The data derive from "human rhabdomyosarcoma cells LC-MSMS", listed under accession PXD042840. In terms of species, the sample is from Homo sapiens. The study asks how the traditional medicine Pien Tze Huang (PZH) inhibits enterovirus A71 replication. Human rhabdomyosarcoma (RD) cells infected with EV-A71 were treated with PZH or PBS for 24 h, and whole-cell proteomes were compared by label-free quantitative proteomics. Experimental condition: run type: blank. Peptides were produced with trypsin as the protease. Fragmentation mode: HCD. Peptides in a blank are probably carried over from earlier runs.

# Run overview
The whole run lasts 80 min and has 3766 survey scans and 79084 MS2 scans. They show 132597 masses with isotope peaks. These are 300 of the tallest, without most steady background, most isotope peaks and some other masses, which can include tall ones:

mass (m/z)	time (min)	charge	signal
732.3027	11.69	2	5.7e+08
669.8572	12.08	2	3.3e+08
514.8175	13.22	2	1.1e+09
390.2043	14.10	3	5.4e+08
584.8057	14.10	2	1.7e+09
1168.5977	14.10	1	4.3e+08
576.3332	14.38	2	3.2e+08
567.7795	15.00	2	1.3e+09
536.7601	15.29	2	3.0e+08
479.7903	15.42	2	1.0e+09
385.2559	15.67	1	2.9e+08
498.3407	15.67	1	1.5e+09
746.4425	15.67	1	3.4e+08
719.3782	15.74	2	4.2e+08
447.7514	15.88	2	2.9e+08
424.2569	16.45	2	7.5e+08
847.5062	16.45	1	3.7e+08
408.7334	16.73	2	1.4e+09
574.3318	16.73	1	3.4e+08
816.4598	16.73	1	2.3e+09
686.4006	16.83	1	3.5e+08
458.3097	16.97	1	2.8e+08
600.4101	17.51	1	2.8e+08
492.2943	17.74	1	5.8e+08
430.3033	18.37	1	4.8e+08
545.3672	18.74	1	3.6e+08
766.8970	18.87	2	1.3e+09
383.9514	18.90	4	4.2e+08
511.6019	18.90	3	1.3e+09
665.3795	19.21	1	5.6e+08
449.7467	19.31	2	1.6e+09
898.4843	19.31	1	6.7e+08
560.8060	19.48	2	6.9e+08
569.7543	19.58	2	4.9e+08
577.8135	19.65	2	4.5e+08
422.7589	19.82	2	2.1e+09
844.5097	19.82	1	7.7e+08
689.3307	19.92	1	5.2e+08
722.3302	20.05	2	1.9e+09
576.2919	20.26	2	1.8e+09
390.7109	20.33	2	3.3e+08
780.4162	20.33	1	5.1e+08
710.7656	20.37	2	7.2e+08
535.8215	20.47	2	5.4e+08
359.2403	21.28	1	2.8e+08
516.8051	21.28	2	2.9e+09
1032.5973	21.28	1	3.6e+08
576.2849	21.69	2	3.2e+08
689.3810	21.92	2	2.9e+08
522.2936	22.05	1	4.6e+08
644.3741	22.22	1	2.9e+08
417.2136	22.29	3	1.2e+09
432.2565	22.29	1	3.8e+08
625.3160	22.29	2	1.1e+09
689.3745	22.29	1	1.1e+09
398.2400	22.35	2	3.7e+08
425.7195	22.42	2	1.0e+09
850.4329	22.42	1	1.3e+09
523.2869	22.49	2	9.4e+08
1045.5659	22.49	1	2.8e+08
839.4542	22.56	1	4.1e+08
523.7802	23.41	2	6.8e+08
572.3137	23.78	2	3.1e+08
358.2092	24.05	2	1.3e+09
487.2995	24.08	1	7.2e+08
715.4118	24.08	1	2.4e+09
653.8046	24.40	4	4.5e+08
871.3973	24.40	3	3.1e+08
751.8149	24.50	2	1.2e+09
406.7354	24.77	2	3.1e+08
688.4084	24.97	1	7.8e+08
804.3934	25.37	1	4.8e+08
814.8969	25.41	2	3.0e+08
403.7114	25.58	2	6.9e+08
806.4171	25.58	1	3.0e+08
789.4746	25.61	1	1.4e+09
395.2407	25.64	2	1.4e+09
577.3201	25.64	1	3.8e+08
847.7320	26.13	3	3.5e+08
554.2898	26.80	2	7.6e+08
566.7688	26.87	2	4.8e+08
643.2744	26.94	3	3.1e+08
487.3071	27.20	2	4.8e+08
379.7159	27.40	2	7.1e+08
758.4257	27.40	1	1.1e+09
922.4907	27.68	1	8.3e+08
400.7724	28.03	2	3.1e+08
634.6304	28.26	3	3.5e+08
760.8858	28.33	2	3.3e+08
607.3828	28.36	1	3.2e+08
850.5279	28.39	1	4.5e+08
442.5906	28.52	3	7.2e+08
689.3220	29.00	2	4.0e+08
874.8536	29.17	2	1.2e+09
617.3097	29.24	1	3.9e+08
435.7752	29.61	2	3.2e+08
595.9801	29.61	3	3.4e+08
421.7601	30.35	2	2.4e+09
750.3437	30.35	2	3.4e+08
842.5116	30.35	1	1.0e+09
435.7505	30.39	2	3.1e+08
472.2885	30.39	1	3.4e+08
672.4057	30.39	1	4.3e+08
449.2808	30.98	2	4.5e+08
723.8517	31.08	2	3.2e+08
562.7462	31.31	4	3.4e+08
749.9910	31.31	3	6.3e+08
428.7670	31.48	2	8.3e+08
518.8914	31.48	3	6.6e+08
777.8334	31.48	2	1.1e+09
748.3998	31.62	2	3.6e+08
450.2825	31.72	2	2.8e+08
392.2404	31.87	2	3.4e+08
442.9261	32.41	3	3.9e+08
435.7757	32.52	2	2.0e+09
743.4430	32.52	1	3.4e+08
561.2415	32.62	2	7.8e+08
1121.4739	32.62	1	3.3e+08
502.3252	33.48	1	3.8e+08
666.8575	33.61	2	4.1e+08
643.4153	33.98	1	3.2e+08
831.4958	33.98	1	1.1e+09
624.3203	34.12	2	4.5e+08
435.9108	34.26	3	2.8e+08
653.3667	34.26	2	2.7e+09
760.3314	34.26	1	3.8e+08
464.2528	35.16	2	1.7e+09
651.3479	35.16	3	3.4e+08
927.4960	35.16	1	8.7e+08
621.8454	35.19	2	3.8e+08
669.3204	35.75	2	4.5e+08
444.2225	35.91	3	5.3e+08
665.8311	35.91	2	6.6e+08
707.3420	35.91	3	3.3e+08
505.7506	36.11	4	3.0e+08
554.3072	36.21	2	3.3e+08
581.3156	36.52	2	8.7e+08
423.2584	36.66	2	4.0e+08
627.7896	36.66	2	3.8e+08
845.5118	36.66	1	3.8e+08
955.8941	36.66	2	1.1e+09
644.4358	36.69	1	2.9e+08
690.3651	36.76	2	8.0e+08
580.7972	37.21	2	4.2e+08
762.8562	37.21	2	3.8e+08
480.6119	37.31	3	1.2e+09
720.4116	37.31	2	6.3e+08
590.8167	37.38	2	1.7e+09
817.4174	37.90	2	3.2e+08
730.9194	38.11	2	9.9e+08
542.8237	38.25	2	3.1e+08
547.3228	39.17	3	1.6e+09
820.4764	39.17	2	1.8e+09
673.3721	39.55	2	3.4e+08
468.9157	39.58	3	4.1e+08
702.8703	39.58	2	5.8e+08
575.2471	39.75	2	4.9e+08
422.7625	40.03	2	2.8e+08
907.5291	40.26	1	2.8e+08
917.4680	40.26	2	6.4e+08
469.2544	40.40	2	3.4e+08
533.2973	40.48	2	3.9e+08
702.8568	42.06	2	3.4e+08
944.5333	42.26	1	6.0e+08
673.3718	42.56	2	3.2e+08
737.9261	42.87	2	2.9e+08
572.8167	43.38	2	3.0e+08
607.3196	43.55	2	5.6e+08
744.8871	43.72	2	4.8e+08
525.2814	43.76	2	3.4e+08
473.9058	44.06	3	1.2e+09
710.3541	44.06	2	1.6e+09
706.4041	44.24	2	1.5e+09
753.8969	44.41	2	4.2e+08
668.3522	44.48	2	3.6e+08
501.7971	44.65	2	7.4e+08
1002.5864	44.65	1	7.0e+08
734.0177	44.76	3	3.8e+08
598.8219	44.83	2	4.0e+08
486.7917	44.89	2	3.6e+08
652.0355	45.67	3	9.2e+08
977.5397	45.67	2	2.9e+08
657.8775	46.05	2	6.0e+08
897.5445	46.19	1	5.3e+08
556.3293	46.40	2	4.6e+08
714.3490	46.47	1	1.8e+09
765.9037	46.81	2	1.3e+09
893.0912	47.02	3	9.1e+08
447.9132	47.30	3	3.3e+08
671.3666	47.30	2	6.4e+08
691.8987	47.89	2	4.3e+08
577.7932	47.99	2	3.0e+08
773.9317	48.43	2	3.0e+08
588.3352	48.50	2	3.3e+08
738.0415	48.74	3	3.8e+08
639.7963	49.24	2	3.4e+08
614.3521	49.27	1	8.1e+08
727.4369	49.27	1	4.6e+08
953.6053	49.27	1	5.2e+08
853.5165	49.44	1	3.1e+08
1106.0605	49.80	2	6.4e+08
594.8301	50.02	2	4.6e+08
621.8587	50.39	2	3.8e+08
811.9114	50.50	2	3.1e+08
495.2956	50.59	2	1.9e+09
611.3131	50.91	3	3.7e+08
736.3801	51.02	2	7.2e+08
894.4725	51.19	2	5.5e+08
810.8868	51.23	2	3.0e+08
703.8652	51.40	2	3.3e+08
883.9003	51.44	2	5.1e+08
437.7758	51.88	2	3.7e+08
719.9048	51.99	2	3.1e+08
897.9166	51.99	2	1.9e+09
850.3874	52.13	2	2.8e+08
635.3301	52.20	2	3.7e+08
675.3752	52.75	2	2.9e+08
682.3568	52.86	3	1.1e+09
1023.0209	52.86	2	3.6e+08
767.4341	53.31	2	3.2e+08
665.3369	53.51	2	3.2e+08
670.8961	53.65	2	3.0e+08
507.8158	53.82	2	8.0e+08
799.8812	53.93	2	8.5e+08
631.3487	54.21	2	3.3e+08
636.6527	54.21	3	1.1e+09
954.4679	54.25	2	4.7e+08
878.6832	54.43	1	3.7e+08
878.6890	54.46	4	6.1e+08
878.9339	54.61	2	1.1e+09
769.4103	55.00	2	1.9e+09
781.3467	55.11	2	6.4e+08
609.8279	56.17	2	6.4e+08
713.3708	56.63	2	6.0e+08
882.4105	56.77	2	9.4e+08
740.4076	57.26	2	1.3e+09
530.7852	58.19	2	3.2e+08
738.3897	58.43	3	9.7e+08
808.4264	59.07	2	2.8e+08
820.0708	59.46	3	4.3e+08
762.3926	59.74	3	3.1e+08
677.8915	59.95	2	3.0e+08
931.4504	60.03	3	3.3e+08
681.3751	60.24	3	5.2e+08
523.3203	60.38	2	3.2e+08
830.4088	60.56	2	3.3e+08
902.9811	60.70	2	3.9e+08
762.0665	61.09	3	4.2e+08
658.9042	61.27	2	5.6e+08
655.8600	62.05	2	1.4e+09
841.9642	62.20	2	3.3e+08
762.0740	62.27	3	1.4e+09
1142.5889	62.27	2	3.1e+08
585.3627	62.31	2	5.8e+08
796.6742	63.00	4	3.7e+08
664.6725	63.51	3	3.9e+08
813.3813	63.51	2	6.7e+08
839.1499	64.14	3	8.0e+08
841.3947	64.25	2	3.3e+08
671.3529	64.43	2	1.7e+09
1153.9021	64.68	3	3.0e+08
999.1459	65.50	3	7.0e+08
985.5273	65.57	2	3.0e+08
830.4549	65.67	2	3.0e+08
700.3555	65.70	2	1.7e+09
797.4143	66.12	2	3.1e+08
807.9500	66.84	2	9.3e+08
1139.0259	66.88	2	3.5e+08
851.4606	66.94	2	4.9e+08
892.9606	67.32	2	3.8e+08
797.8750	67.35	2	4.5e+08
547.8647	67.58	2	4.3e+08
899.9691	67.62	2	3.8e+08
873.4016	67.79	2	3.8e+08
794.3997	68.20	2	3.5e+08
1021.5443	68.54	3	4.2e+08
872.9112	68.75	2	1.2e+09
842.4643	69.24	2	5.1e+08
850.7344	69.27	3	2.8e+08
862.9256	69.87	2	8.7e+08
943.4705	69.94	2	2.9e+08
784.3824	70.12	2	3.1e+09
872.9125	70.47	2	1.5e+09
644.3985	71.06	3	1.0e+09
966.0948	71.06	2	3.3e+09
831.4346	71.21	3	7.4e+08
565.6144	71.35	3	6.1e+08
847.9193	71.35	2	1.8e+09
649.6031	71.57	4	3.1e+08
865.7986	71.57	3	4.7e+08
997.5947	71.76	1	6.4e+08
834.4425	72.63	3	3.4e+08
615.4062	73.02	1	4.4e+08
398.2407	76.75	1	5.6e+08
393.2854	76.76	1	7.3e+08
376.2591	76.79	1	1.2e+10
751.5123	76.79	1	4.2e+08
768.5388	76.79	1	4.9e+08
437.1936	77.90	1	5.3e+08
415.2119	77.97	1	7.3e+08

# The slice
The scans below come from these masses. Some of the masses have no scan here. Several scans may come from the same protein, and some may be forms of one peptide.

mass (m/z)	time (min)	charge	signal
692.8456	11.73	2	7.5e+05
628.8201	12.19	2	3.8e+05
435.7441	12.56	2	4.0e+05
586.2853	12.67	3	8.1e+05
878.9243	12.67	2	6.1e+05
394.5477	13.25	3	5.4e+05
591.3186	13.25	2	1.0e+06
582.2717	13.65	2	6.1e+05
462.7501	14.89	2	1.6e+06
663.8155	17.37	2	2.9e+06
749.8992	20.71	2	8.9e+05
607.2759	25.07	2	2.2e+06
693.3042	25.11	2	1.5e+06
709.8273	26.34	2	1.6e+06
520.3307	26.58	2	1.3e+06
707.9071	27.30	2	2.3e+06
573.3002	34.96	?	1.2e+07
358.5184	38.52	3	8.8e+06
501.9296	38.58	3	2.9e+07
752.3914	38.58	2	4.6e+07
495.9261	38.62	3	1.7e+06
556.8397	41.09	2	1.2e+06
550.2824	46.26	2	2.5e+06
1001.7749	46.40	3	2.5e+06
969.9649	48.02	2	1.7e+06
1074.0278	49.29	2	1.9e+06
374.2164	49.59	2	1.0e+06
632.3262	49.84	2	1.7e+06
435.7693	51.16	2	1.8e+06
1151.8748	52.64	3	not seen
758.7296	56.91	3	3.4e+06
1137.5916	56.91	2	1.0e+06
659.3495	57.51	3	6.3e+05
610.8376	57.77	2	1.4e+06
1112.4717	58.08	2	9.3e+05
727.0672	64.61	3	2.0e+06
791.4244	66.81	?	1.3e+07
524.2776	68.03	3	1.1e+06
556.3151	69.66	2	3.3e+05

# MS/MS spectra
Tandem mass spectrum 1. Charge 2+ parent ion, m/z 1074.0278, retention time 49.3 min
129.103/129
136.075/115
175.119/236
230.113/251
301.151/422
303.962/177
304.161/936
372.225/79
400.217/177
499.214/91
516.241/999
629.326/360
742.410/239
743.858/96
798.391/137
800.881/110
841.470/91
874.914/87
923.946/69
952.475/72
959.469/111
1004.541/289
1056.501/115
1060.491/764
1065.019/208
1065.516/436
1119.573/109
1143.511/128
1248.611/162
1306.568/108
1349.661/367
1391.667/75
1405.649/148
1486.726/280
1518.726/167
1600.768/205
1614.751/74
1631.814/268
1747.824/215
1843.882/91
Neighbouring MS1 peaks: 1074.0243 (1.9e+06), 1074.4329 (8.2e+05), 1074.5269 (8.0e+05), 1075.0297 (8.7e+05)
Fragment annotation: 175.119 = y1 +R, 304.161 = y2 +E, 516.241 = y4 +PD, 629.326 = y5 +L, 742.410 = y6 +L, 841.470 = y7 +V, 1004.541 = y8 +Y, 1119.573 = y9 +D, 1248.611 = y10 +E, 1349.661 = y11 +T, 1486.726 = y12 +H, 743.858 = y12++, 1600.768 = y13 +N, 800.881 = y13++, 1747.824 = y14 +F, 923.946 = y15++ +V, 959.469 = y16++ +A, 230.113 = b2 +TQ, 301.151 = b3 +A, 400.217 = b4 +V, 798.391 = b7 +FNH, 1143.511 = b10 +TED, 1306.568 = b11 +Y, 1405.649 = b12 +V, 1518.726 = b13 +L, 1631.814 = b14 +L, 1843.882 = b16 +PD, 499.214 = y4-NH3, 372.225 = a4, 1065.019 = precursor-H2O++, 1065.516 = precursor-NH3++, 136.075 = immonium Y
Leading candidate: TQAVFNHTEDYVLLPDER, 99%
Source protein: Cleavage stimulation factor subunit 1 (CSTF1, Q05048)

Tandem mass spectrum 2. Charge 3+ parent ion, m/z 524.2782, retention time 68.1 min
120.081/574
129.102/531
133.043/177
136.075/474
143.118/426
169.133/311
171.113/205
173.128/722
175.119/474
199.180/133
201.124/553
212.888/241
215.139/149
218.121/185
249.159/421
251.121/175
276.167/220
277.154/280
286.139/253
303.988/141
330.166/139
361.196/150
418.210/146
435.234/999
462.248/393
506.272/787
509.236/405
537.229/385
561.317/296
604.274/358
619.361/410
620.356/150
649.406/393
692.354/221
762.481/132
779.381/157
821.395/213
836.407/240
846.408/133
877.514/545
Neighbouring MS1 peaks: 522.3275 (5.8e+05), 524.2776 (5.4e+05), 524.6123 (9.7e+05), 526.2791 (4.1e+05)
Fragment annotation: 175.119 = y1 +R, 435.234 = y3 +PY, 218.121 = y3++, 506.272 = y4 +A, 619.361 = y5 +L, 779.381 = y6 +C(cam), 836.407 = y7 +G, 277.154 = b2 +LY, 418.210 = y3-NH3, 249.159 = a2, 133.043 = immonium C(cam), 136.075 = immonium Y
Leading candidate: LYIMTLGC(cam)LAPYR, 99%
Source protein: N-alpha-acetyltransferase 50 (NAA50, Q9GZZ1)

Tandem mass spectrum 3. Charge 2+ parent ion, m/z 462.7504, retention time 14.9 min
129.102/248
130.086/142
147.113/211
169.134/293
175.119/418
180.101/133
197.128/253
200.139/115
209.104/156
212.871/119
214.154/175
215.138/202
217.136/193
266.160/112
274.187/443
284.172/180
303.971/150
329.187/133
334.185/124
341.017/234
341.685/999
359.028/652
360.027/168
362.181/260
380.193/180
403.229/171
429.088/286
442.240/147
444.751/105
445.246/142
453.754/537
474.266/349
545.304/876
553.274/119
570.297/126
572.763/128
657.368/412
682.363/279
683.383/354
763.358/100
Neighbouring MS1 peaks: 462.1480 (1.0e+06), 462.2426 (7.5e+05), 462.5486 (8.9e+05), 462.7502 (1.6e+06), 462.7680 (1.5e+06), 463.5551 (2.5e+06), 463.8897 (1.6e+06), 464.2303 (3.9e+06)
Fragment annotation: 175.119 = y1 +R, 274.187 = y2 +V, 403.229 = y3 +E, 474.266 = y4 +A, 545.304 = y5 +A, 682.363 = y6 +H, 341.685 = y6++, 380.193 = b3 +ELH, 362.181 = b3-H2O, 215.138 = a2, 209.104 = int HA
Leading candidate: ELHAAEVR, 99%
Source protein: Stathmin-3 (STMN3, Q9NZ72)

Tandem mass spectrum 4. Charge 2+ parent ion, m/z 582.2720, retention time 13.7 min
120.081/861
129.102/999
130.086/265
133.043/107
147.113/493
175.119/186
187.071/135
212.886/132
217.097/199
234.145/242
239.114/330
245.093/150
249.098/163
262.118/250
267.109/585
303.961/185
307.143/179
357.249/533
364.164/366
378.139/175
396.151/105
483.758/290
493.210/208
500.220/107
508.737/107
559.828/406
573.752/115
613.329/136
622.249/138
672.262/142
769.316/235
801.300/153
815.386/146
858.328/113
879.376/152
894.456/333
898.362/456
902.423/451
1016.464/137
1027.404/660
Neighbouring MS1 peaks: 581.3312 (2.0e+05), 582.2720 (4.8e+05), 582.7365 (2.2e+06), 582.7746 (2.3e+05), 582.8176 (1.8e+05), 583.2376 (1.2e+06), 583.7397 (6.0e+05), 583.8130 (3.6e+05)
Fragment annotation: 147.113 = y1 +K, 234.145 = y2 +S, 613.329 = y5 +HIE, 815.386 = y7 +SD, 902.423 = y8 +S, 1016.464 = y9 +N, 508.737 = y9++, 262.118 = b2 +FN, 129.102 = y1-H2O, 130.086 = y1-NH3, 245.093 = b2-NH3, 500.220 = b9-H2O++, 573.752 = precursor-NH3++, 120.081 = immonium F
Leading candidate: FNSSDHIESK, 99%
Source protein: H/ACA ribonucleoprotein complex non-core subunit NAF1 (NAF1, Q96HR8)
Looks chimeric with: HEEFEEGC(cam)K (2+, m/z 582.74): 267.109 = b2, 307.143 = y2, 364.164 = y3, 396.151 = b3, 493.210 = y4, 622.249 = y5, 672.262 = b5, 769.316 = y6, 801.300 = b6, 858.328 = b7, 898.362 = y7, 1027.404 = y8

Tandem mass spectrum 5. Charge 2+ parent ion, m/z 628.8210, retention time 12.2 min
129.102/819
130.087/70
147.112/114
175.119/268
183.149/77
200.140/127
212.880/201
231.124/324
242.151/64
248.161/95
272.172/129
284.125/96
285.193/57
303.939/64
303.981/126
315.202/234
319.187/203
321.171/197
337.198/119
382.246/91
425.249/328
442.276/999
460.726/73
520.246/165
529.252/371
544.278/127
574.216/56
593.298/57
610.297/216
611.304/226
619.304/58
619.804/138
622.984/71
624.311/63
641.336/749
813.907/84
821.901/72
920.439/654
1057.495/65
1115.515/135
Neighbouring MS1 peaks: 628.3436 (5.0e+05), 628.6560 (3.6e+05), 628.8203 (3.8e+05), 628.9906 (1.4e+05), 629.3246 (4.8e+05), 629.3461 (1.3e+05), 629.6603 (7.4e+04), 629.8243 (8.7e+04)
Fragment annotation: 147.112 = y1 +K, 248.161 = y2 +T, 920.439 = y8, 460.726 = y8++, 1057.495 = y9 +H, 529.252 = y9++, 593.298 = y10++ +K, 200.140 = b2 +AK, 337.198 = b3 +H, 129.102 = y1-H2O, 130.087 = y1-NH3, 520.246 = y9-H2O++, 319.187 = b3-H2O, 574.216 = int PMDTE
Leading candidate: AKHPMDTEVTK, 99%
Source protein: AP-2 complex subunit alpha-2 (AP2A2, O94973)

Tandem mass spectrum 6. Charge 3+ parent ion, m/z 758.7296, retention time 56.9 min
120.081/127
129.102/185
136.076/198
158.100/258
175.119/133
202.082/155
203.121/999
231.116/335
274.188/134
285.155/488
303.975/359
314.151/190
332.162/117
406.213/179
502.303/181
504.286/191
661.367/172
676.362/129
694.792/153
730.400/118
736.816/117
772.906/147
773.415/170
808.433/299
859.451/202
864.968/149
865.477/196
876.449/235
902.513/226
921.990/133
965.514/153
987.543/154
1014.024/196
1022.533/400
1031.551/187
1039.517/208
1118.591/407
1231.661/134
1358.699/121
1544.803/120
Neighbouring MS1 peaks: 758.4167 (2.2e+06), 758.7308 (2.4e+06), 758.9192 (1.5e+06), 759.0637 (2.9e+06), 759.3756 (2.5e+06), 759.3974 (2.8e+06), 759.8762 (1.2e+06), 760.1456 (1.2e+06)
Fragment annotation: 175.119 = y1 +R, 274.188 = y2 +V, 502.303 = y4 +VE, 730.400 = y6 +ID, 859.451 = y7 +E, 987.543 = y8 +K, 1358.699 = y11 +EEL, 1544.803 = y13 +SV, 772.906 = y13++, 808.433 = y14++ +A, 864.968 = y15++ +L, 921.990 = y16++ +N, 965.514 = y17++ +S, 1022.533 = y18++ +N, 231.116 = b2 +MV, 1014.024 = y18-NH3++, 203.121 = a2, 202.082 = int NS, 865.477 = y15++ isotope
Leading candidate: MVNSNLASVEELKEIDVEVR, 99%
Source protein: Pyruvate dehydrogenase E1 component subunit alpha, somatic form, mitochondrial (PDHA1, P08559)
Looks chimeric with: VGQLSEGAIAAIMQK (2+, m/z 758.42): 285.155 = b3, 406.213 = y3, 661.367 = y6, 902.513 = y9, 1031.551 = y10, 1118.591 = y11

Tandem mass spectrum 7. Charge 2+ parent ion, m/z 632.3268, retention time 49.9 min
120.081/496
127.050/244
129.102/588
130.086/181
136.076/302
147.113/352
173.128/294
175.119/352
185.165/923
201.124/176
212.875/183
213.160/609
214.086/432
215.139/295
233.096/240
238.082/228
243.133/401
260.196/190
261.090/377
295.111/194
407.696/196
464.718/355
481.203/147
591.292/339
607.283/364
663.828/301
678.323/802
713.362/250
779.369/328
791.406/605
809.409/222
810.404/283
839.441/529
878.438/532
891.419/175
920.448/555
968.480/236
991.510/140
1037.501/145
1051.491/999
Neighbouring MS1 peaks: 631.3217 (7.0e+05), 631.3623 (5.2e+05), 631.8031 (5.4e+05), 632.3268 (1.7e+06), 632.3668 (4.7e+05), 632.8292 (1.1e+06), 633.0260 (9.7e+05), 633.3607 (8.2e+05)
Fragment annotation: 175.119 = y1 +R, 591.292 = y5, 678.323 = y6 +S, 791.406 = y7 +L, 920.448 = y8 +E, 1051.491 = y9 +M, 213.160 = b2 +LV, 185.165 = a2
Leading candidate: LVMELSGEMVR, 99%
Source protein: NADH dehydrogenase [ubiquinone] iron-sulfur protein 2, mitochondrial (NDUFS2, O75306)

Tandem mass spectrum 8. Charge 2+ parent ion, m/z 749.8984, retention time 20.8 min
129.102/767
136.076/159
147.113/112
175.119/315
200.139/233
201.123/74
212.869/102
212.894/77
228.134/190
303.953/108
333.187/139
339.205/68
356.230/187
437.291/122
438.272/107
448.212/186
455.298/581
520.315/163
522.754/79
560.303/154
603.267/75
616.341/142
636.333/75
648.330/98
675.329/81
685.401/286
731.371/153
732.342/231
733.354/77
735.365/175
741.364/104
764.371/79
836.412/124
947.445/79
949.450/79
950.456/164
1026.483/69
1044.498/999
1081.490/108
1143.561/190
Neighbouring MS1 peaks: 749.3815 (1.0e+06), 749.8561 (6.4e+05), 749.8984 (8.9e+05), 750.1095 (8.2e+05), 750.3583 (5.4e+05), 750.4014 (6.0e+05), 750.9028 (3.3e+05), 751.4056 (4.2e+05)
Fragment annotation: 147.113 = y1 +K, 560.303 = y5, 675.329 = y6 +N(deam), 947.445 = y9 +SGQ, 1044.498 = y10 +P, 522.754 = y10++, 1143.561 = y11 +V, 636.333 = y12++ +K, 228.134 = b2 +NL, 356.230 = b3 +K, 455.298 = b4 +V, 129.102 = y1-H2O, 1026.483 = y10-H2O, 339.205 = b3-NH3, 437.291 = b4-H2O, 438.272 = b4-NH3, 200.139 = a2
Leading candidate: NLKVPSGQN(deam)ADVQK, 98%
Source protein: N-alpha-acetyltransferase 50 (NAA50, Q9GZZ1)

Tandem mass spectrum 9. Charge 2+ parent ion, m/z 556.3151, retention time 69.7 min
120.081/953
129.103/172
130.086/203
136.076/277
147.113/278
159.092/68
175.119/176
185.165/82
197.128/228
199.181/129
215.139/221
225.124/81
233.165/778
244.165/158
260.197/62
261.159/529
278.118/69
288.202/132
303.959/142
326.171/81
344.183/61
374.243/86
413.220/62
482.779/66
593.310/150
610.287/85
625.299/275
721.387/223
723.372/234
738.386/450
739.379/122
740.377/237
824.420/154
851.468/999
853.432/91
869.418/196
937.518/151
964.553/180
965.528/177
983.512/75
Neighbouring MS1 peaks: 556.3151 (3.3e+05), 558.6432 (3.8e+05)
Fragment annotation: 147.113 = y1 +K, 260.197 = y2 +L, 625.299 = y5 +PD(na)M, 738.386 = y6 +L, 851.468 = y7 +I, 964.553 = y8 +L, 482.779 = y8++, 261.159 = b2 +FL, 374.243 = b3 +I, 721.387 = b6 +LPD(na), 129.103 = y1-H2O, 130.086 = y1-NH3, 233.165 = a2, 120.081 = immonium F
Leading candidate: FLILPDMLK and a sodium ion in place of a proton (+21.982 Da), position not fixed by the fragments, 90%
Source protein: Small nuclear ribonucleoprotein Sm D3 (SNRPD3, P62318)

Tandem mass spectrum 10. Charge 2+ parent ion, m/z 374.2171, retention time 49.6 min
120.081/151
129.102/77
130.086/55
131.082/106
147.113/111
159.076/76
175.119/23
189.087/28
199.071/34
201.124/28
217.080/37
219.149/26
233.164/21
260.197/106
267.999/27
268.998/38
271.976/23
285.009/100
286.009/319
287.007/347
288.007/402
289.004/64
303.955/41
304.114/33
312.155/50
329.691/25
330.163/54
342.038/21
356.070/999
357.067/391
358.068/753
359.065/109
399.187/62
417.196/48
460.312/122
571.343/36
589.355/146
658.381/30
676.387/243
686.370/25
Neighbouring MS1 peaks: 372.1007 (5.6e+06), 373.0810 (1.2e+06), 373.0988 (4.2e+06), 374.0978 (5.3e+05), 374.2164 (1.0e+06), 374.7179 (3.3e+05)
Fragment annotation: 147.113 = y1 +K, 217.080 = b2 +ES, 304.114 = b3 +S, 417.196 = b4 +I, 129.102 = y1-H2O, 130.086 = y1-NH3, 201.124 = y2-NH3, 199.071 = b2-H2O, 399.187 = b4-H2O, 189.087 = a2
Leading candidate: ESSILAK, 40%; alternatively SLESALK, 15%
Source protein: AP-2 complex subunit alpha-2 (AP2A2, O94973) (or a close relative), if the peptide is right

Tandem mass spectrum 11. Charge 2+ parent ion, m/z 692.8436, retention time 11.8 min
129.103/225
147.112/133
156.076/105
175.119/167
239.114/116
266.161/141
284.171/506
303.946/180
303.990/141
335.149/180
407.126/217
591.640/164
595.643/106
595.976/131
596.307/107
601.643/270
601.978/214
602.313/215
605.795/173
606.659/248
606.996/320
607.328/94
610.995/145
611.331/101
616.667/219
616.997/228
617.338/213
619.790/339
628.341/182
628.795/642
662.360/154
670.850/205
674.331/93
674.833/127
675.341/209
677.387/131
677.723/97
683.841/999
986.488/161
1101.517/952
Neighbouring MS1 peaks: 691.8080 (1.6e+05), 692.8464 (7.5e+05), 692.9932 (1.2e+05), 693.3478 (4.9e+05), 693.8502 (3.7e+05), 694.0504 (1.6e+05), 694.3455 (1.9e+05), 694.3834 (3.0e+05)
Fragment annotation: 147.112 = y1 +K, 284.171 = y2 +H, 986.488 = b10, 1101.517 = b11 +D, 619.790 = b12++ +H, 129.103 = y1-H2O, 266.161 = y2-H2O, 683.841 = precursor-H2O++
Leading candidate: RVSVAAGSEEDHK, 90%
Source protein: DNA-directed RNA polymerase I subunit RPA49 (POLR1E, Q9GZS1)

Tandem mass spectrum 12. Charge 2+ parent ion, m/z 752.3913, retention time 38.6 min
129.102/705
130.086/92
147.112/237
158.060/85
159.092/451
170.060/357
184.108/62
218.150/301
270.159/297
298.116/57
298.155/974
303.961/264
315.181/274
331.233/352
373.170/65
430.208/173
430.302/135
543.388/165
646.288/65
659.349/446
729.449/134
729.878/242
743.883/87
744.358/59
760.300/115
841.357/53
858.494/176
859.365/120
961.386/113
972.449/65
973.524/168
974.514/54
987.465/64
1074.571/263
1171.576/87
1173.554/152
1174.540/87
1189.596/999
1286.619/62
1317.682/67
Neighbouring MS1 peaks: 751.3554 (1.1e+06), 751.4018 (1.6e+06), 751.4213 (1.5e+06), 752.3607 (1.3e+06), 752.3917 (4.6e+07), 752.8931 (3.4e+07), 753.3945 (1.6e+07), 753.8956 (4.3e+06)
Fragment annotation: 147.112 = y1 +K, 218.150 = y2 +A, 331.233 = y3 +L, 430.302 = y4 +V, 543.388 = y5 +L, 729.449 = y7 +AD, 858.494 = y8 +E, 973.524 = y9 +D, 1074.571 = y10 +T, 1189.596 = y11 +D, 1317.682 = y12 +K, 659.349 = y12++, 315.181 = b2 +WK, 430.208 = b3 +D, 646.288 = b5 +TD, 961.386 = b8 +EAD, 1173.554 = b10 +LV, 1286.619 = b11 +L, 129.102 = y1-H2O, 130.086 = y1-NH3, 1171.576 = y11-H2O, 298.155 = b2-NH3, 743.883 = precursor-NH3++, 159.092 = immonium W
Leading candidate: WKDTDEADLVLAK, 99%
Source protein: Chromobox protein homolog 5 (CBX5, P45973)

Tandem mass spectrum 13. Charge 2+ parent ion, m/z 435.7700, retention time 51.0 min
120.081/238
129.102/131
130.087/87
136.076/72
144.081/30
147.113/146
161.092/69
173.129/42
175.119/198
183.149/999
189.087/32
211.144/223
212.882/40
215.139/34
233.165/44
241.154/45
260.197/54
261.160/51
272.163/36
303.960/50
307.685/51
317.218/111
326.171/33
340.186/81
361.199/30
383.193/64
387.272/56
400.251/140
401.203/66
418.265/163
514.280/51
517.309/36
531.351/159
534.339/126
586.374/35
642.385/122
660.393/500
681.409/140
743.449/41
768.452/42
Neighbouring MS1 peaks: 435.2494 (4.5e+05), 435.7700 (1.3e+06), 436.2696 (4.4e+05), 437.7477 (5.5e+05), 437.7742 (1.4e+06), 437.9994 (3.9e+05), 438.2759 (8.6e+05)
Fragment annotation: 147.113 = y1 +K, 401.203 = b4, 514.280 = b5 +L, 129.102 = y1-H2O, 130.087 = y1-NH3, 383.193 = b4-H2O, 215.139 = a2, 272.163 = a3
Leading candidate: ELGTLIPK, 90%
Source protein: Transcription factor E3 (TFE3, P19532) (or a close relative)

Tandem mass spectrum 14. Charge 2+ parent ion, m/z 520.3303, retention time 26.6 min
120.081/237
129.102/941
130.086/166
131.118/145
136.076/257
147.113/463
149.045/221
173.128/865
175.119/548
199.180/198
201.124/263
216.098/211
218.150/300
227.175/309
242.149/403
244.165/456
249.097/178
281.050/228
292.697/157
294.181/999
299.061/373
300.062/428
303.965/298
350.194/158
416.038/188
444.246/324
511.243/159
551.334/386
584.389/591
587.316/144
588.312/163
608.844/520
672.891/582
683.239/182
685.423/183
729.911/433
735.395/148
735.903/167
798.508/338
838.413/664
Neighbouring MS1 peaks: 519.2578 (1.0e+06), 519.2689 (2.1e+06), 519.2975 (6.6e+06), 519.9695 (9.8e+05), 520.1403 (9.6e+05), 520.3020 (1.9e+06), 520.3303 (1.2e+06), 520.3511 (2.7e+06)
Fragment annotation: 147.113 = y1 +K, 218.150 = y2 +A, 444.246 = y4 +PE, 685.423 = y6 +LK, 798.508 = y7 +I, 242.149 = b2 +LQ, 129.102 = y1-H2O, 130.086 = y1-NH3, 201.124 = y2-NH3
Leading candidate: LQILKPEAK, 99%
Source protein: Dual specificity protein phosphatase 12 (DUSP12, Q9UNI6)

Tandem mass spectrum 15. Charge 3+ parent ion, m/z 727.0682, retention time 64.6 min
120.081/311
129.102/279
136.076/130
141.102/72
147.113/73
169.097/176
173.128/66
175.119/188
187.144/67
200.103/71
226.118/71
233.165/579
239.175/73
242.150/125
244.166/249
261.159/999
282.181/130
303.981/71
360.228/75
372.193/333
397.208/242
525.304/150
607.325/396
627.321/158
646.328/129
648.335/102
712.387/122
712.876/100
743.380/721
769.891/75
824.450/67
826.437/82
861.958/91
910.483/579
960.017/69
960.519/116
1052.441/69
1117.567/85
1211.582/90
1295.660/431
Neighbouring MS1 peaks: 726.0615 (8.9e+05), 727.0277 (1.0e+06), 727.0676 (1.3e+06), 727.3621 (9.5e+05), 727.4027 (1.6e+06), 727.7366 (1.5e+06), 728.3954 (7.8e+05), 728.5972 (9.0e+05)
Fragment annotation: 175.119 = y1 +R, 627.321 = y5, 1295.660 = y11, 648.335 = y11++, 712.387 = y12++ +K, 769.891 = y13++ +D, 826.437 = y14++ +L, 861.958 = y15++ +A, 910.483 = y16++ +P, 607.325 = y16+++, 960.017 = y17++ +V, 261.159 = b2 +LF, 360.228 = b3 +V, 233.165 = a2, 141.102 = int PA-CO, 169.097 = int PA, 282.181 = int PAL, 397.208 = int PALD, 525.304 = int PALDK, 120.081 = immonium F, 960.519 = y17++ isotope
Leading candidate: LFVPALDKPETDLLSHLDR, 99%
Source protein: Dual specificity protein phosphatase 12 (DUSP12, Q9UNI6)

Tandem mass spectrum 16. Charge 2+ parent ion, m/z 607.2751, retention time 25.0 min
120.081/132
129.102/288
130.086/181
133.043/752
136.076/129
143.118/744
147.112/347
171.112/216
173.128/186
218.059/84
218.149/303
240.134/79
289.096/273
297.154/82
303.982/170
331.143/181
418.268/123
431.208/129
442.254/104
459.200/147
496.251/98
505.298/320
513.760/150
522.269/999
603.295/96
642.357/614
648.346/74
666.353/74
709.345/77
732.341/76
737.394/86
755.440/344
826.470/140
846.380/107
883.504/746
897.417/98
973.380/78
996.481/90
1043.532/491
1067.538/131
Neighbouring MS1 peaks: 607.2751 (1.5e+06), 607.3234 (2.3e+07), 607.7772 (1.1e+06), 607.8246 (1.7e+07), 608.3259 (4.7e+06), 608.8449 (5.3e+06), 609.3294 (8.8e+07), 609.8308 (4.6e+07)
Fragment annotation: 603.295 = y5, 732.341 = y6 +E, 846.380 = y7 +N, 120.081 = immonium F, 136.076 = immonium Y
Leading candidate: YGFNEGHSFR, 90%
Source protein: Large ribosomal subunit protein uL15m (MRPL15, Q9P015)
Looks chimeric with: GLC(cam)GAIHSSIAK (2+, m/z 607.32): 147.112 = y1, 171.112 = b2, 218.149 = y2, 331.143 = b3, 418.268 = y4, 459.200 = b5, 505.298 = y5, 642.357 = y6, 709.345 = b7, 755.440 = y7, 883.504 = y9, 1043.532 = y10

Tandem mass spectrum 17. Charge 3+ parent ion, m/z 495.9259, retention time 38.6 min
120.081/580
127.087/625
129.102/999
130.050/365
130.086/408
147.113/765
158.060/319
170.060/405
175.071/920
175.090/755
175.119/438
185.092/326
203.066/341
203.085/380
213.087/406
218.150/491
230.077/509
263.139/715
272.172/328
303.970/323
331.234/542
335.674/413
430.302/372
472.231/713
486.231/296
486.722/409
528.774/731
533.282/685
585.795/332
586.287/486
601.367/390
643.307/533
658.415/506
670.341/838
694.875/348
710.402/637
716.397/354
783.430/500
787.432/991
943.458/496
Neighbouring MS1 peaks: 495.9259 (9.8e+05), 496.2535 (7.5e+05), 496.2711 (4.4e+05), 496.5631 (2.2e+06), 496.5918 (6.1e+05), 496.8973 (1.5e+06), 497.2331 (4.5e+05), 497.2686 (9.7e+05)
Fragment annotation: 147.113 = y1 +K, 218.150 = y2 +A, 331.234 = y3 +L, 430.302 = y4 +V, 658.415 = y6 +DL, 528.774 = y10++, 586.287 = y11++ +D, 129.102 = y1-H2O, 130.086 = y1-NH3
Leading candidate: WKDT(-h2o)DEADLVLAK, 30%; alternatively WKDTDE(-h2o)ADLVLAK, 20%; alternatively WKD(-h2o)TDEADLVLAK, 15%; alternatively WKDTD(-h2o)EADLVLAK, 15%
Source protein: Chromobox protein homolog 5 (CBX5, P45973)

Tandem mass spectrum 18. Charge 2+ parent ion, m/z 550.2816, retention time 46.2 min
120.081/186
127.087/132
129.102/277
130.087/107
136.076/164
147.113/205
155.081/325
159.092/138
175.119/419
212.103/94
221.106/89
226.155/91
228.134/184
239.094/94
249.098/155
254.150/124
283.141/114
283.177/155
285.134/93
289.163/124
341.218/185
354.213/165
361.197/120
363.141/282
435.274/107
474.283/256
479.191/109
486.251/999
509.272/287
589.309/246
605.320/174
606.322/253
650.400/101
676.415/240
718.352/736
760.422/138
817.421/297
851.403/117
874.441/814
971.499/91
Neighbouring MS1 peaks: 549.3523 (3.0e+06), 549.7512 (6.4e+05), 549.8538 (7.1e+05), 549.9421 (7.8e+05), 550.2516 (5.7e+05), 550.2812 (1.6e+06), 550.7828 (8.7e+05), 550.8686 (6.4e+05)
Fragment annotation: 175.119 = y1 +R, 361.197 = y2 +W, 474.283 = y3 +L, 589.309 = y4 +D, 718.352 = y5 +E, 817.421 = y6 +V, 874.441 = y7 +G, 971.499 = y8 +P, 486.251 = y8++, 283.141 = b4, 127.087 = int GP-CO, 155.081 = int GP, 212.103 = int GPG, 254.150 = int PGV, 159.092 = immonium W
Leading candidate: AGPGVEDLWR, 99%
Source protein: Dual specificity protein phosphatase 12 (DUSP12, Q9UNI6)

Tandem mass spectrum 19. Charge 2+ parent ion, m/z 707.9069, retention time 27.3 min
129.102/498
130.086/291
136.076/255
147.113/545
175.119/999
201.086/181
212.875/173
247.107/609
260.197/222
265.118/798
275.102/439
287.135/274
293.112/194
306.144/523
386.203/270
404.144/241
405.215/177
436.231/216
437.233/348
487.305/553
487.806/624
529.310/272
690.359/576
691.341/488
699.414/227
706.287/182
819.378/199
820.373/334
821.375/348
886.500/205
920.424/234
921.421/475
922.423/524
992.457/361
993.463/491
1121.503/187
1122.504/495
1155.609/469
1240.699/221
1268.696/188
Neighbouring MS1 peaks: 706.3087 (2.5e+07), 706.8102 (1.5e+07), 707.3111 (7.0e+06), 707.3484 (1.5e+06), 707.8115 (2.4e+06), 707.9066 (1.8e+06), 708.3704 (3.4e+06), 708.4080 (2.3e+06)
Fragment annotation: 147.113 = y1 +K, 260.197 = y2 +I, 886.500 = y9, 529.310 = b5, 1155.609 = b12, 1268.696 = b13 +I, 129.102 = y1-H2O, 130.086 = y1-NH3, 405.215 = b9-H2O++, 1240.699 = a13
Leading candidate: GLTTRPGSGLTNIK, 60%
Source protein: Amyloid-beta precursor protein (APP, P05067), if the peptide is right

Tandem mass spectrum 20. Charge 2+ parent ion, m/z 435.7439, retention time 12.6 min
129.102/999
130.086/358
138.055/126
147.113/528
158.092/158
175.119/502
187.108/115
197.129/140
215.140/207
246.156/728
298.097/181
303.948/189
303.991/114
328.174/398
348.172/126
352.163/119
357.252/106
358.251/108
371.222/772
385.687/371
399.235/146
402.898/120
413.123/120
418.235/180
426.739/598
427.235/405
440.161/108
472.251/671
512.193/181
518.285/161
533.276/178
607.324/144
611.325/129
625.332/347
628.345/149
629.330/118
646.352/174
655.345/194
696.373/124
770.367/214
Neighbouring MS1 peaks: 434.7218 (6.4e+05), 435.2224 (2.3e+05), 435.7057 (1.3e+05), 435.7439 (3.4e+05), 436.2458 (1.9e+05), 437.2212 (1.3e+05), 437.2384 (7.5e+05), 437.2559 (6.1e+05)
Fragment annotation: 175.119 = y1 +R, 246.156 = y2 +A, 472.251 = y4 +PE, 371.222 = y6++ +LR, 399.235 = b3 +ELR, 625.332 = b5 +PE, 696.373 = b6 +A, 158.092 = y1-NH3, 611.325 = y5-NH3, 607.324 = b5-H2O, 215.140 = a2, 426.739 = precursor-H2O++
Leading candidate: ELRPEAR, 99%
Source protein: PHD finger protein 23 (PHF23, Q9BUL5) (or a close relative)

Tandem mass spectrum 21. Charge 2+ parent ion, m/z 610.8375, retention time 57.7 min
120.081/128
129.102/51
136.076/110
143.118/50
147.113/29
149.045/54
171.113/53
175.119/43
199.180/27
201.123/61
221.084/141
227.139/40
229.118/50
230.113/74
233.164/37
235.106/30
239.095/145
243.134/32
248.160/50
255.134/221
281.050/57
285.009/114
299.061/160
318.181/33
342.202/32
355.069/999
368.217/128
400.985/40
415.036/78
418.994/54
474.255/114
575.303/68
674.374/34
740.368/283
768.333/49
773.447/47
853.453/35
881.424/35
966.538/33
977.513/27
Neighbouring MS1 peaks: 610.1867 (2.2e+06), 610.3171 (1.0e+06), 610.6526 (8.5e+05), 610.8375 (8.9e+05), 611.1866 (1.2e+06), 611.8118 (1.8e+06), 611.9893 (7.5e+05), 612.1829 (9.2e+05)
Fragment annotation: no ion series assigned
Leading candidate: not identified

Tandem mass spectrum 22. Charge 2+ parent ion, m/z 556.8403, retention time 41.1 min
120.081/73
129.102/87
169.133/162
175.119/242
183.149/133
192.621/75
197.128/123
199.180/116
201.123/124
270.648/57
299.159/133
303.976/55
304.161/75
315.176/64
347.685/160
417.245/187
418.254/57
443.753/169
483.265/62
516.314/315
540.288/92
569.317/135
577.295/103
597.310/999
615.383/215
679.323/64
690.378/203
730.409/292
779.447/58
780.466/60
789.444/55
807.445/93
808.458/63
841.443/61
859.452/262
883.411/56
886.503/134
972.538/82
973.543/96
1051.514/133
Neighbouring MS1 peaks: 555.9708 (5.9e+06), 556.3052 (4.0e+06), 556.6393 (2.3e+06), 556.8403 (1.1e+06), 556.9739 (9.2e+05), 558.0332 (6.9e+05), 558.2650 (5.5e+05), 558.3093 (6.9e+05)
Fragment annotation: 577.295 = y6, 690.378 = y7 +L, 789.444 = y8 +V, 886.503 = y9 +P, 443.753 = y9++, 129.102 = y1-H2O, 199.180 = a2
Leading candidate: ILPVLGSQTGK, 90%
Source protein: Dual specificity protein phosphatase 12 (DUSP12, Q9UNI6)

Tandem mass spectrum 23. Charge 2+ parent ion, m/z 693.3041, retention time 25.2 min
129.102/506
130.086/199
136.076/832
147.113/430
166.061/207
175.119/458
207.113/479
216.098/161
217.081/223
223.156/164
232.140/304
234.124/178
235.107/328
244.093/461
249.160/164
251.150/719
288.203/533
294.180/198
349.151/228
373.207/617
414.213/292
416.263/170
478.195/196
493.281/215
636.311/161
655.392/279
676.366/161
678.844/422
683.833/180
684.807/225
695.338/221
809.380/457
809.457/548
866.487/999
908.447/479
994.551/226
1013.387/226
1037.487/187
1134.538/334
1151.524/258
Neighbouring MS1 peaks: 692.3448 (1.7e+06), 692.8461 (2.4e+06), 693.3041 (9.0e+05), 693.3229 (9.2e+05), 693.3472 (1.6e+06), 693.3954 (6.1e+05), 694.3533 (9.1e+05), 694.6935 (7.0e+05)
Fragment annotation: 147.113 = y1 +K, 373.207 = y3 +PE, 217.081 = b2 +SE, 1013.387 = b8, 129.102 = y1-H2O, 130.086 = y1-NH3, 1151.524 = y9-H2O
Leading candidate: SEEHNTWEPEK, 50%
Source protein: Chromobox protein homolog 5 (CBX5, P45973), if the peptide is right

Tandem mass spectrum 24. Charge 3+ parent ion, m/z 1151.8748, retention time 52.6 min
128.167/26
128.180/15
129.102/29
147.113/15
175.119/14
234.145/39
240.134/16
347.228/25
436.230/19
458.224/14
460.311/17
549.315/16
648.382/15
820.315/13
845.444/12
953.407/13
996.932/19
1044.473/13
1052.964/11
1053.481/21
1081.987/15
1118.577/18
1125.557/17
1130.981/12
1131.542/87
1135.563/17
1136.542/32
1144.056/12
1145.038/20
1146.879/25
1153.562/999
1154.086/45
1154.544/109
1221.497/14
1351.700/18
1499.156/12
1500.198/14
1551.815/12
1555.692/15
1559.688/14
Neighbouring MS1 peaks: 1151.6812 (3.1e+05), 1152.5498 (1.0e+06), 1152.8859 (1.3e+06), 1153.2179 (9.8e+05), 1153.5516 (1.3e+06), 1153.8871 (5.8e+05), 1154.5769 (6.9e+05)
Fragment annotation: no ion series assigned
Leading candidate: unknown

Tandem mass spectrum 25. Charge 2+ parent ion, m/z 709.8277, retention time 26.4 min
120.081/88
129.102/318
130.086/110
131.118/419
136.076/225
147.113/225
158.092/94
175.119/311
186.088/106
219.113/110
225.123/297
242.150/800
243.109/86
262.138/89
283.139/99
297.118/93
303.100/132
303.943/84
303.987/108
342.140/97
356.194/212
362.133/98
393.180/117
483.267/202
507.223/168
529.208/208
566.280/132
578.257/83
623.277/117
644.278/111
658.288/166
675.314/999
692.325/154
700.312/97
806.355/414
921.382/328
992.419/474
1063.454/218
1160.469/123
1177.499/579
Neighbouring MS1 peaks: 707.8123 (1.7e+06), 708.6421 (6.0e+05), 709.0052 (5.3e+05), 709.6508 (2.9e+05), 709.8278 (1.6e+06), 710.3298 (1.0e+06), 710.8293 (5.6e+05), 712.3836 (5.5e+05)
Fragment annotation: 147.113 = y1 +K, 262.138 = y2 +D, 393.180 = y3 +M, 507.223 = y4 +N, 578.257 = y5 +A, 675.314 = y6 +P, 806.355 = y7 +M, 921.382 = y8 +D, 992.419 = y9 +A, 1063.454 = y10 +A, 1177.499 = y11 +N, 242.150 = b2 +LQ, 356.194 = b3 +N, 129.102 = y1-H2O, 130.086 = y1-NH3, 658.288 = y6-NH3, 1160.469 = y11-NH3, 644.278 = y12-H2O++, 225.123 = b2-NH3, 158.092 = int NA-CO, 186.088 = int NA, 243.109 = int QN, 283.139 = int PAN, 529.208 = int PANMD
Leading candidate: LQNAADMPANMDK, 99%
Source protein: Cytosolic purine 5'-nucleotidase (NT5C2, P49902)

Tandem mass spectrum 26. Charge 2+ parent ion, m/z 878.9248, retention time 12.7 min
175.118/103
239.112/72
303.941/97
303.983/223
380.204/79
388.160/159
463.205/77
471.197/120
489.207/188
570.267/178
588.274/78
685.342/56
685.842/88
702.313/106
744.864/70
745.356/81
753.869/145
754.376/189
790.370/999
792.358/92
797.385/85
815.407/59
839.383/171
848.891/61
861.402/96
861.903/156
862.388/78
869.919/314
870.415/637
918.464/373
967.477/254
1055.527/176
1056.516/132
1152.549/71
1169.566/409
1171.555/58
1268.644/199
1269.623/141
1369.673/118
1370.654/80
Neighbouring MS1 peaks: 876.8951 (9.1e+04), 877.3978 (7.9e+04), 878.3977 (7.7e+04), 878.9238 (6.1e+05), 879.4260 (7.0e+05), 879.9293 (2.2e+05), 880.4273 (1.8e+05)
Fragment annotation: 175.118 = y1 +R, 463.205 = y3 +C(cam)Q, 790.370 = y6 +PMV, 918.464 = y7 +K, 1055.527 = y8 +H, 1169.566 = y9 +N, 1268.644 = y10 +V, 1369.673 = y11 +T, 685.342 = y11++, 753.869 = y12++ +H, 797.385 = y13++ +S, 388.160 = b3 +YSH, 489.207 = b4 +T, 588.274 = b5 +V, 702.313 = b6 +N, 839.383 = b7 +H, 967.477 = b8 +K, 1152.549 = y9-NH3, 744.864 = y12-H2O++, 745.356 = y12-NH3++, 471.197 = b4-H2O, 570.267 = b5-H2O, 869.919 = precursor-H2O++, 870.415 = precursor-NH3++, 239.112 = int HT, 380.204 = int NHK, 685.842 = y11++ isotope, 754.376 = y12++ isotope
Leading candidate: YSHTVNHKPMVC(cam)QR, 99%
Source protein: UPF0461 protein C5orf24 (C5orf24, Q7Z6I8)

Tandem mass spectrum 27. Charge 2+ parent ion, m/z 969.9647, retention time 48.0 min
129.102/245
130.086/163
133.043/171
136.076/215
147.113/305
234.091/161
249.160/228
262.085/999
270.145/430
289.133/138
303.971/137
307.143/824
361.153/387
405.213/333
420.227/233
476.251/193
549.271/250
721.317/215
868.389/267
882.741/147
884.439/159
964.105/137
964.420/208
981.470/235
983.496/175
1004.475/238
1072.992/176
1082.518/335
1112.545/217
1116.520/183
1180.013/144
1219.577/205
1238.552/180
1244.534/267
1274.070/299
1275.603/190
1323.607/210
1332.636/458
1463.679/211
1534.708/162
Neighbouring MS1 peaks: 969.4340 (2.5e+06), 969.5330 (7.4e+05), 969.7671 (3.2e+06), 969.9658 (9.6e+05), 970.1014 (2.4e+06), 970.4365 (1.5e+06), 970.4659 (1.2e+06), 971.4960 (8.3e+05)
Fragment annotation: 147.113 = y1 +K, 884.439 = y8, 983.496 = y9 +V, 1112.545 = y10 +E, 1275.603 = y11 +Y, 1332.636 = y12 +G, 1463.679 = y13 +M, 1534.708 = y14 +A, 405.213 = b3 +LYQ, 476.251 = b4 +A, 129.102 = y1-H2O, 130.086 = y1-NH3, 249.160 = a2, 136.076 = immonium Y
Leading candidate: LYQAMGYEVDTSSAIYK, 99%
Source protein: Dual specificity protein phosphatase 12 (DUSP12, Q9UNI6)

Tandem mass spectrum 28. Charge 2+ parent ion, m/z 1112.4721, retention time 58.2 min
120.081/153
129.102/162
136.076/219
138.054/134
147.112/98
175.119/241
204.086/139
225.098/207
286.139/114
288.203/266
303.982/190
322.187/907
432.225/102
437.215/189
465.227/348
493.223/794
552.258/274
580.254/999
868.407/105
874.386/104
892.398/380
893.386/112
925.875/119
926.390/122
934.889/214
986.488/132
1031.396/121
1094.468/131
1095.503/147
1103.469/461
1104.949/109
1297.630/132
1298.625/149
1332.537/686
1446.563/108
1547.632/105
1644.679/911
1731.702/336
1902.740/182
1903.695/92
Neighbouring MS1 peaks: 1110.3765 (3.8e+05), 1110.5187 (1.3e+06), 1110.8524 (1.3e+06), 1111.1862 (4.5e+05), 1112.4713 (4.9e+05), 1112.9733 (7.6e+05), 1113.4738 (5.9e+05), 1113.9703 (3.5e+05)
Fragment annotation: 175.119 = y1 +R, 322.187 = y2 +F, 437.215 = y3 +D, 1031.396 = y8, 1332.537 = y11 +PGF, 1446.563 = y12 +N, 1547.632 = y13 +T, 1644.679 = y14 +P, 1731.702 = y15 +S, 934.889 = y16++ +H, 493.223 = b4, 580.254 = b5 +S, 892.398 = b8 +PTN, 1902.740 = b17, 925.875 = y16-H2O++, 874.386 = b8-H2O, 465.227 = a4, 552.258 = a5, 1103.469 = precursor-H2O++, 225.098 = int HS, 286.139 = int SPT, 120.081 = immonium F
Leading candidate: C(pyrocam)IVHSPTNPGFMTC(cam)SDDFR, 70%
Source protein: Cleavage stimulation factor subunit 1 (CSTF1, Q05048), if the peptide is right

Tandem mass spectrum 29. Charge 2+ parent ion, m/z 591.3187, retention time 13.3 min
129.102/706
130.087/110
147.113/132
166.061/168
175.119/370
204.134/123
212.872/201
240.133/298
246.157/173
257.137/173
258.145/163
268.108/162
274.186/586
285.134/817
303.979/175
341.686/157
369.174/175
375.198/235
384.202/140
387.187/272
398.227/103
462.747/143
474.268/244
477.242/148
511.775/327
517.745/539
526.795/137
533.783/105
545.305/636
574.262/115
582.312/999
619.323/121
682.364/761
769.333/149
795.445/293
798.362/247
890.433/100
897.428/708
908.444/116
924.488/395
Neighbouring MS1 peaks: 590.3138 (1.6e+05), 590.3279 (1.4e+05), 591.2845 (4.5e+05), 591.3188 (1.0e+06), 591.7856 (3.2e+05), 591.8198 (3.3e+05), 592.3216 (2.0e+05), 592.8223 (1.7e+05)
Against scan 3, the neutral mass is about 257.14 Da heavier. The peaks in common include scan 3's y1, y2, y4, y5, y6 and y6++.
Fragment annotation: 175.119 = y1 +R, 274.186 = y2 +V, 474.268 = y4 +AE, 545.305 = y5 +A, 682.364 = y6 +H, 341.686 = y6++, 795.445 = y7 +L, 398.227 = y7++, 924.488 = y8 +E, 462.747 = y8++, 526.795 = y9++ +K, 258.145 = b2 +EK, 387.187 = b3 +E, 908.444 = b8, 240.133 = b2-H2O, 369.174 = b3-H2O, 619.323 = b5-H2O, 890.433 = b8-H2O, 582.312 = precursor-H2O++
Leading candidate: EKELHAAEVR, 99%
Source protein: Stathmin-3 (STMN3, Q9NZ72)

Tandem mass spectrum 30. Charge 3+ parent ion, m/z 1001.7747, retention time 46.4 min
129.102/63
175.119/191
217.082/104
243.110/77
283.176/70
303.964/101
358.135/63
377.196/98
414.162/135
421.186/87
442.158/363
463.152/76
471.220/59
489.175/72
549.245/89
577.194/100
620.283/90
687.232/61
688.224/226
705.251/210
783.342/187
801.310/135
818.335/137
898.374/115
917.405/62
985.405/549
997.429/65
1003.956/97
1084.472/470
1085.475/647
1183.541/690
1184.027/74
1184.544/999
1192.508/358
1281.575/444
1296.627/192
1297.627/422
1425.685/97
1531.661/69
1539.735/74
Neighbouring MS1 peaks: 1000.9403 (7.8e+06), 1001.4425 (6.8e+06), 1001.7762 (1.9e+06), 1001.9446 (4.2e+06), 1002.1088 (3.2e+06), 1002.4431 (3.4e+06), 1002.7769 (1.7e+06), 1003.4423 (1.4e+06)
Fragment annotation: 175.119 = y1 +R, 377.196 = y3 +AM, 1192.508 = y10, 1003.956 = y18++, 1183.541 = y22++, 1281.575 = y24++ +PV, 442.158 = b3 +(ac)-MMH, 997.429 = b9, 414.162 = a3, 283.176 = int PGK
Leading candidate: (ac)-MMHPVASSNPAFC(cam)GPGKPSC(cam)LNEDAMR, 60%
Source protein: UPF0461 protein C5orf24 (C5orf24, Q7Z6I8), if the peptide is right
Looks chimeric with: TDMDNQIVVSDYAQMDR (2+, m/z 1000.94): 217.082 = b2, 421.186 = y3, 463.152 = b4, 549.245 = y4, 577.194 = b5, 620.283 = y5, 705.251 = b6, 783.342 = y6, 818.335 = b7, 898.374 = y7, 917.405 = b8, 985.405 = y8, 1084.472 = y9, 1296.627 = y11

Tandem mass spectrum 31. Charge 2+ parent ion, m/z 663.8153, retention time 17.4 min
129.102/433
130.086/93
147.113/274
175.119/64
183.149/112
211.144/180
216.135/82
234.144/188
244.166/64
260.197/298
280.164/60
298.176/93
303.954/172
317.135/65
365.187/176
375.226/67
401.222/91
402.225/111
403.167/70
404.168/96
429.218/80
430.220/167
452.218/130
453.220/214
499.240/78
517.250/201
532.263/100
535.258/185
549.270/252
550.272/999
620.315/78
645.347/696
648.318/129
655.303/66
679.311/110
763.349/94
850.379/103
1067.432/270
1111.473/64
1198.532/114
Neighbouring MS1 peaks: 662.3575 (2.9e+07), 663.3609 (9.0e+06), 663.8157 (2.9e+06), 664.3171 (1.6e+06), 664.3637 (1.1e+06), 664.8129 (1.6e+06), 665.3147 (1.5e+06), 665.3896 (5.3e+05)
Fragment annotation: 147.113 = y1 +K, 260.197 = y2 +I, 375.226 = y3 +D, 648.318 = y6 +SAD, 763.349 = y7 +N(deam), 850.379 = y8 +S, 1111.473 = y10 +NF, 1198.532 = y11 +S, 216.135 = b2 +KS, 679.311 = b6, 1067.432 = b10, 129.102 = y1-H2O, 130.086 = y1-NH3, 655.303 = precursor-NH3++
Leading candidate: KSNFSN(deam)SADDIK, 99%
Source protein: Chromobox protein homolog 5 (CBX5, P45973)

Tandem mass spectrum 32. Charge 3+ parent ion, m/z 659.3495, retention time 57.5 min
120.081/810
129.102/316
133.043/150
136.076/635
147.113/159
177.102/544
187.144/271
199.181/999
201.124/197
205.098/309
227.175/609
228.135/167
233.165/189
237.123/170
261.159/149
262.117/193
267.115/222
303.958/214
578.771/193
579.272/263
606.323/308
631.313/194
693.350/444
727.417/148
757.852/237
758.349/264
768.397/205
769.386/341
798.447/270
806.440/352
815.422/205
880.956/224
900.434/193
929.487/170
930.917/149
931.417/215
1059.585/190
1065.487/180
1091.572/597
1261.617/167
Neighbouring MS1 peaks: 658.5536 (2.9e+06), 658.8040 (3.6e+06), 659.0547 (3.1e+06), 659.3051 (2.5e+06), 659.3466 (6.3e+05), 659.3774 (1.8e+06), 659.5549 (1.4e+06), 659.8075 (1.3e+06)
Fragment annotation: 147.113 = y1 +K, 1065.487 = y8, 1261.617 = y10 +PV, 631.313 = y10++, 228.135 = b2 +LN, 129.102 = y1-H2O, 120.081 = immonium F, 136.076 = immonium Y
Leading candidate: LNQVIFPVSYN(deam)DKFYK, 40%
Source protein: N-alpha-acetyltransferase 50 (NAA50, Q9GZZ1), if the peptide is right

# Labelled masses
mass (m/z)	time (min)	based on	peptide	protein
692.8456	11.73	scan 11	RVSVAAGSEEDHK	POLR1E
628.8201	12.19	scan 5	AKHPMDTEVTK	AP2A2
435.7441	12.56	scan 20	ELRPEAR	PHF23 (or a close relative)
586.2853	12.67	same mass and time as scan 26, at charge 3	YSHTVNHKPMVC(cam)QR	C5orf24
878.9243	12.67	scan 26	YSHTVNHKPMVC(cam)QR	C5orf24
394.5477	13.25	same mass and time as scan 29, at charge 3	EKELHAAEVR	STMN3
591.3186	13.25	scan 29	EKELHAAEVR	STMN3
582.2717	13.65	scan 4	FNSSDHIESK	NAF1
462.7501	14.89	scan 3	ELHAAEVR	STMN3
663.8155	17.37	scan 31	KSNFSN(deam)SADDIK	CBX5
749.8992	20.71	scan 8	NLKVPSGQN(deam)ADVQK	NAA50
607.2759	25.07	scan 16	YGFNEGHSFR	MRPL15
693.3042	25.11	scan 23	SEEHNTWEPEK (uncertain)	CBX5, if the peptide is right
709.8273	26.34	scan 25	LQNAADMPANMDK	NT5C2
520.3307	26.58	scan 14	LQILKPEAK	DUSP12
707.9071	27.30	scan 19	GLTTRPGSGLTNIK (uncertain)	APP, if the peptide is right
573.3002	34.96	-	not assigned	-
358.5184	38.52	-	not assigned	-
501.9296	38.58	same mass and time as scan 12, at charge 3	WKDTDEADLVLAK	CBX5
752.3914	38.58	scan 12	WKDTDEADLVLAK	CBX5
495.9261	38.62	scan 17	WKDT(-h2o)DEADLVLAK (site uncertain)	CBX5
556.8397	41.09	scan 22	ILPVLGSQTGK	DUSP12
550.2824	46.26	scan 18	AGPGVEDLWR	DUSP12
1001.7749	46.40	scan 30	(ac)-MMHPVASSNPAFC(cam)GPGKPSC(cam)LNEDAMR (uncertain)	C5orf24, if the peptide is right
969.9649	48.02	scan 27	LYQAMGYEVDTSSAIYK	DUSP12
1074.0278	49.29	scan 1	TQAVFNHTEDYVLLPDER	CSTF1
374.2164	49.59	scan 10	ESSILAK (only a guess)	AP2A2 (or a close relative), if the peptide is right
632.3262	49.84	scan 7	LVMELSGEMVR	NDUFS2
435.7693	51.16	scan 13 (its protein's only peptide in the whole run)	ELGTLIPK	TFE3 (or a close relative) (rests on one peptide)
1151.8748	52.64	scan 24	not assigned	-
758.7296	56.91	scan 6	MVNSNLASVEELKEIDVEVR	PDHA1
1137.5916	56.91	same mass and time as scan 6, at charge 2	MVNSNLASVEELKEIDVEVR	PDHA1
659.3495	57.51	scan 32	LNQVIFPVSYN(deam)DKFYK (only a guess)	NAA50, if the peptide is right
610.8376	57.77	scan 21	not assigned	-
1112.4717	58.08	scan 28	C(pyrocam)IVHSPTNPGFMTC(cam)SDDFR (uncertain)	CSTF1, if the peptide is right
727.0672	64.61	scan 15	LFVPALDKPETDLLSHLDR	DUSP12
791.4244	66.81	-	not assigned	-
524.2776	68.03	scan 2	LYIMTLGC(cam)LAPYR	NAA50
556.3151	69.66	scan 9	FLILPDMLK + a sodium ion in place of a proton (+21.982 Da) (site open)	SNRPD3

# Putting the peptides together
- Scans 2 and 8: 2 peptides of N-alpha-acetyltransferase 50 (NAA50, Q9GZZ1). These scans cover residues 72-84 and 153-166 of its 169 residues. Scan 32 may belong here too.
- Scans 3 and 29: 2 peptides of Stathmin-3 (STMN3, Q9NZ72). These scans cover residues 160-169 of its 180 residues.
- Scans 12, 17 and 31: 2 peptides of Chromobox protein homolog 5 (CBX5, P45973). These scans cover residues 91-102 and 142-154 of its 191 residues. Scan 23 may belong here too.
- Scans 14, 15, 18, 22 and 27: 5 peptides of Dual specificity protein phosphatase 12 (DUSP12, Q9UNI6). These scans cover residues 68-96, 145-153, 164-180 and 329-339 of its 340 residues.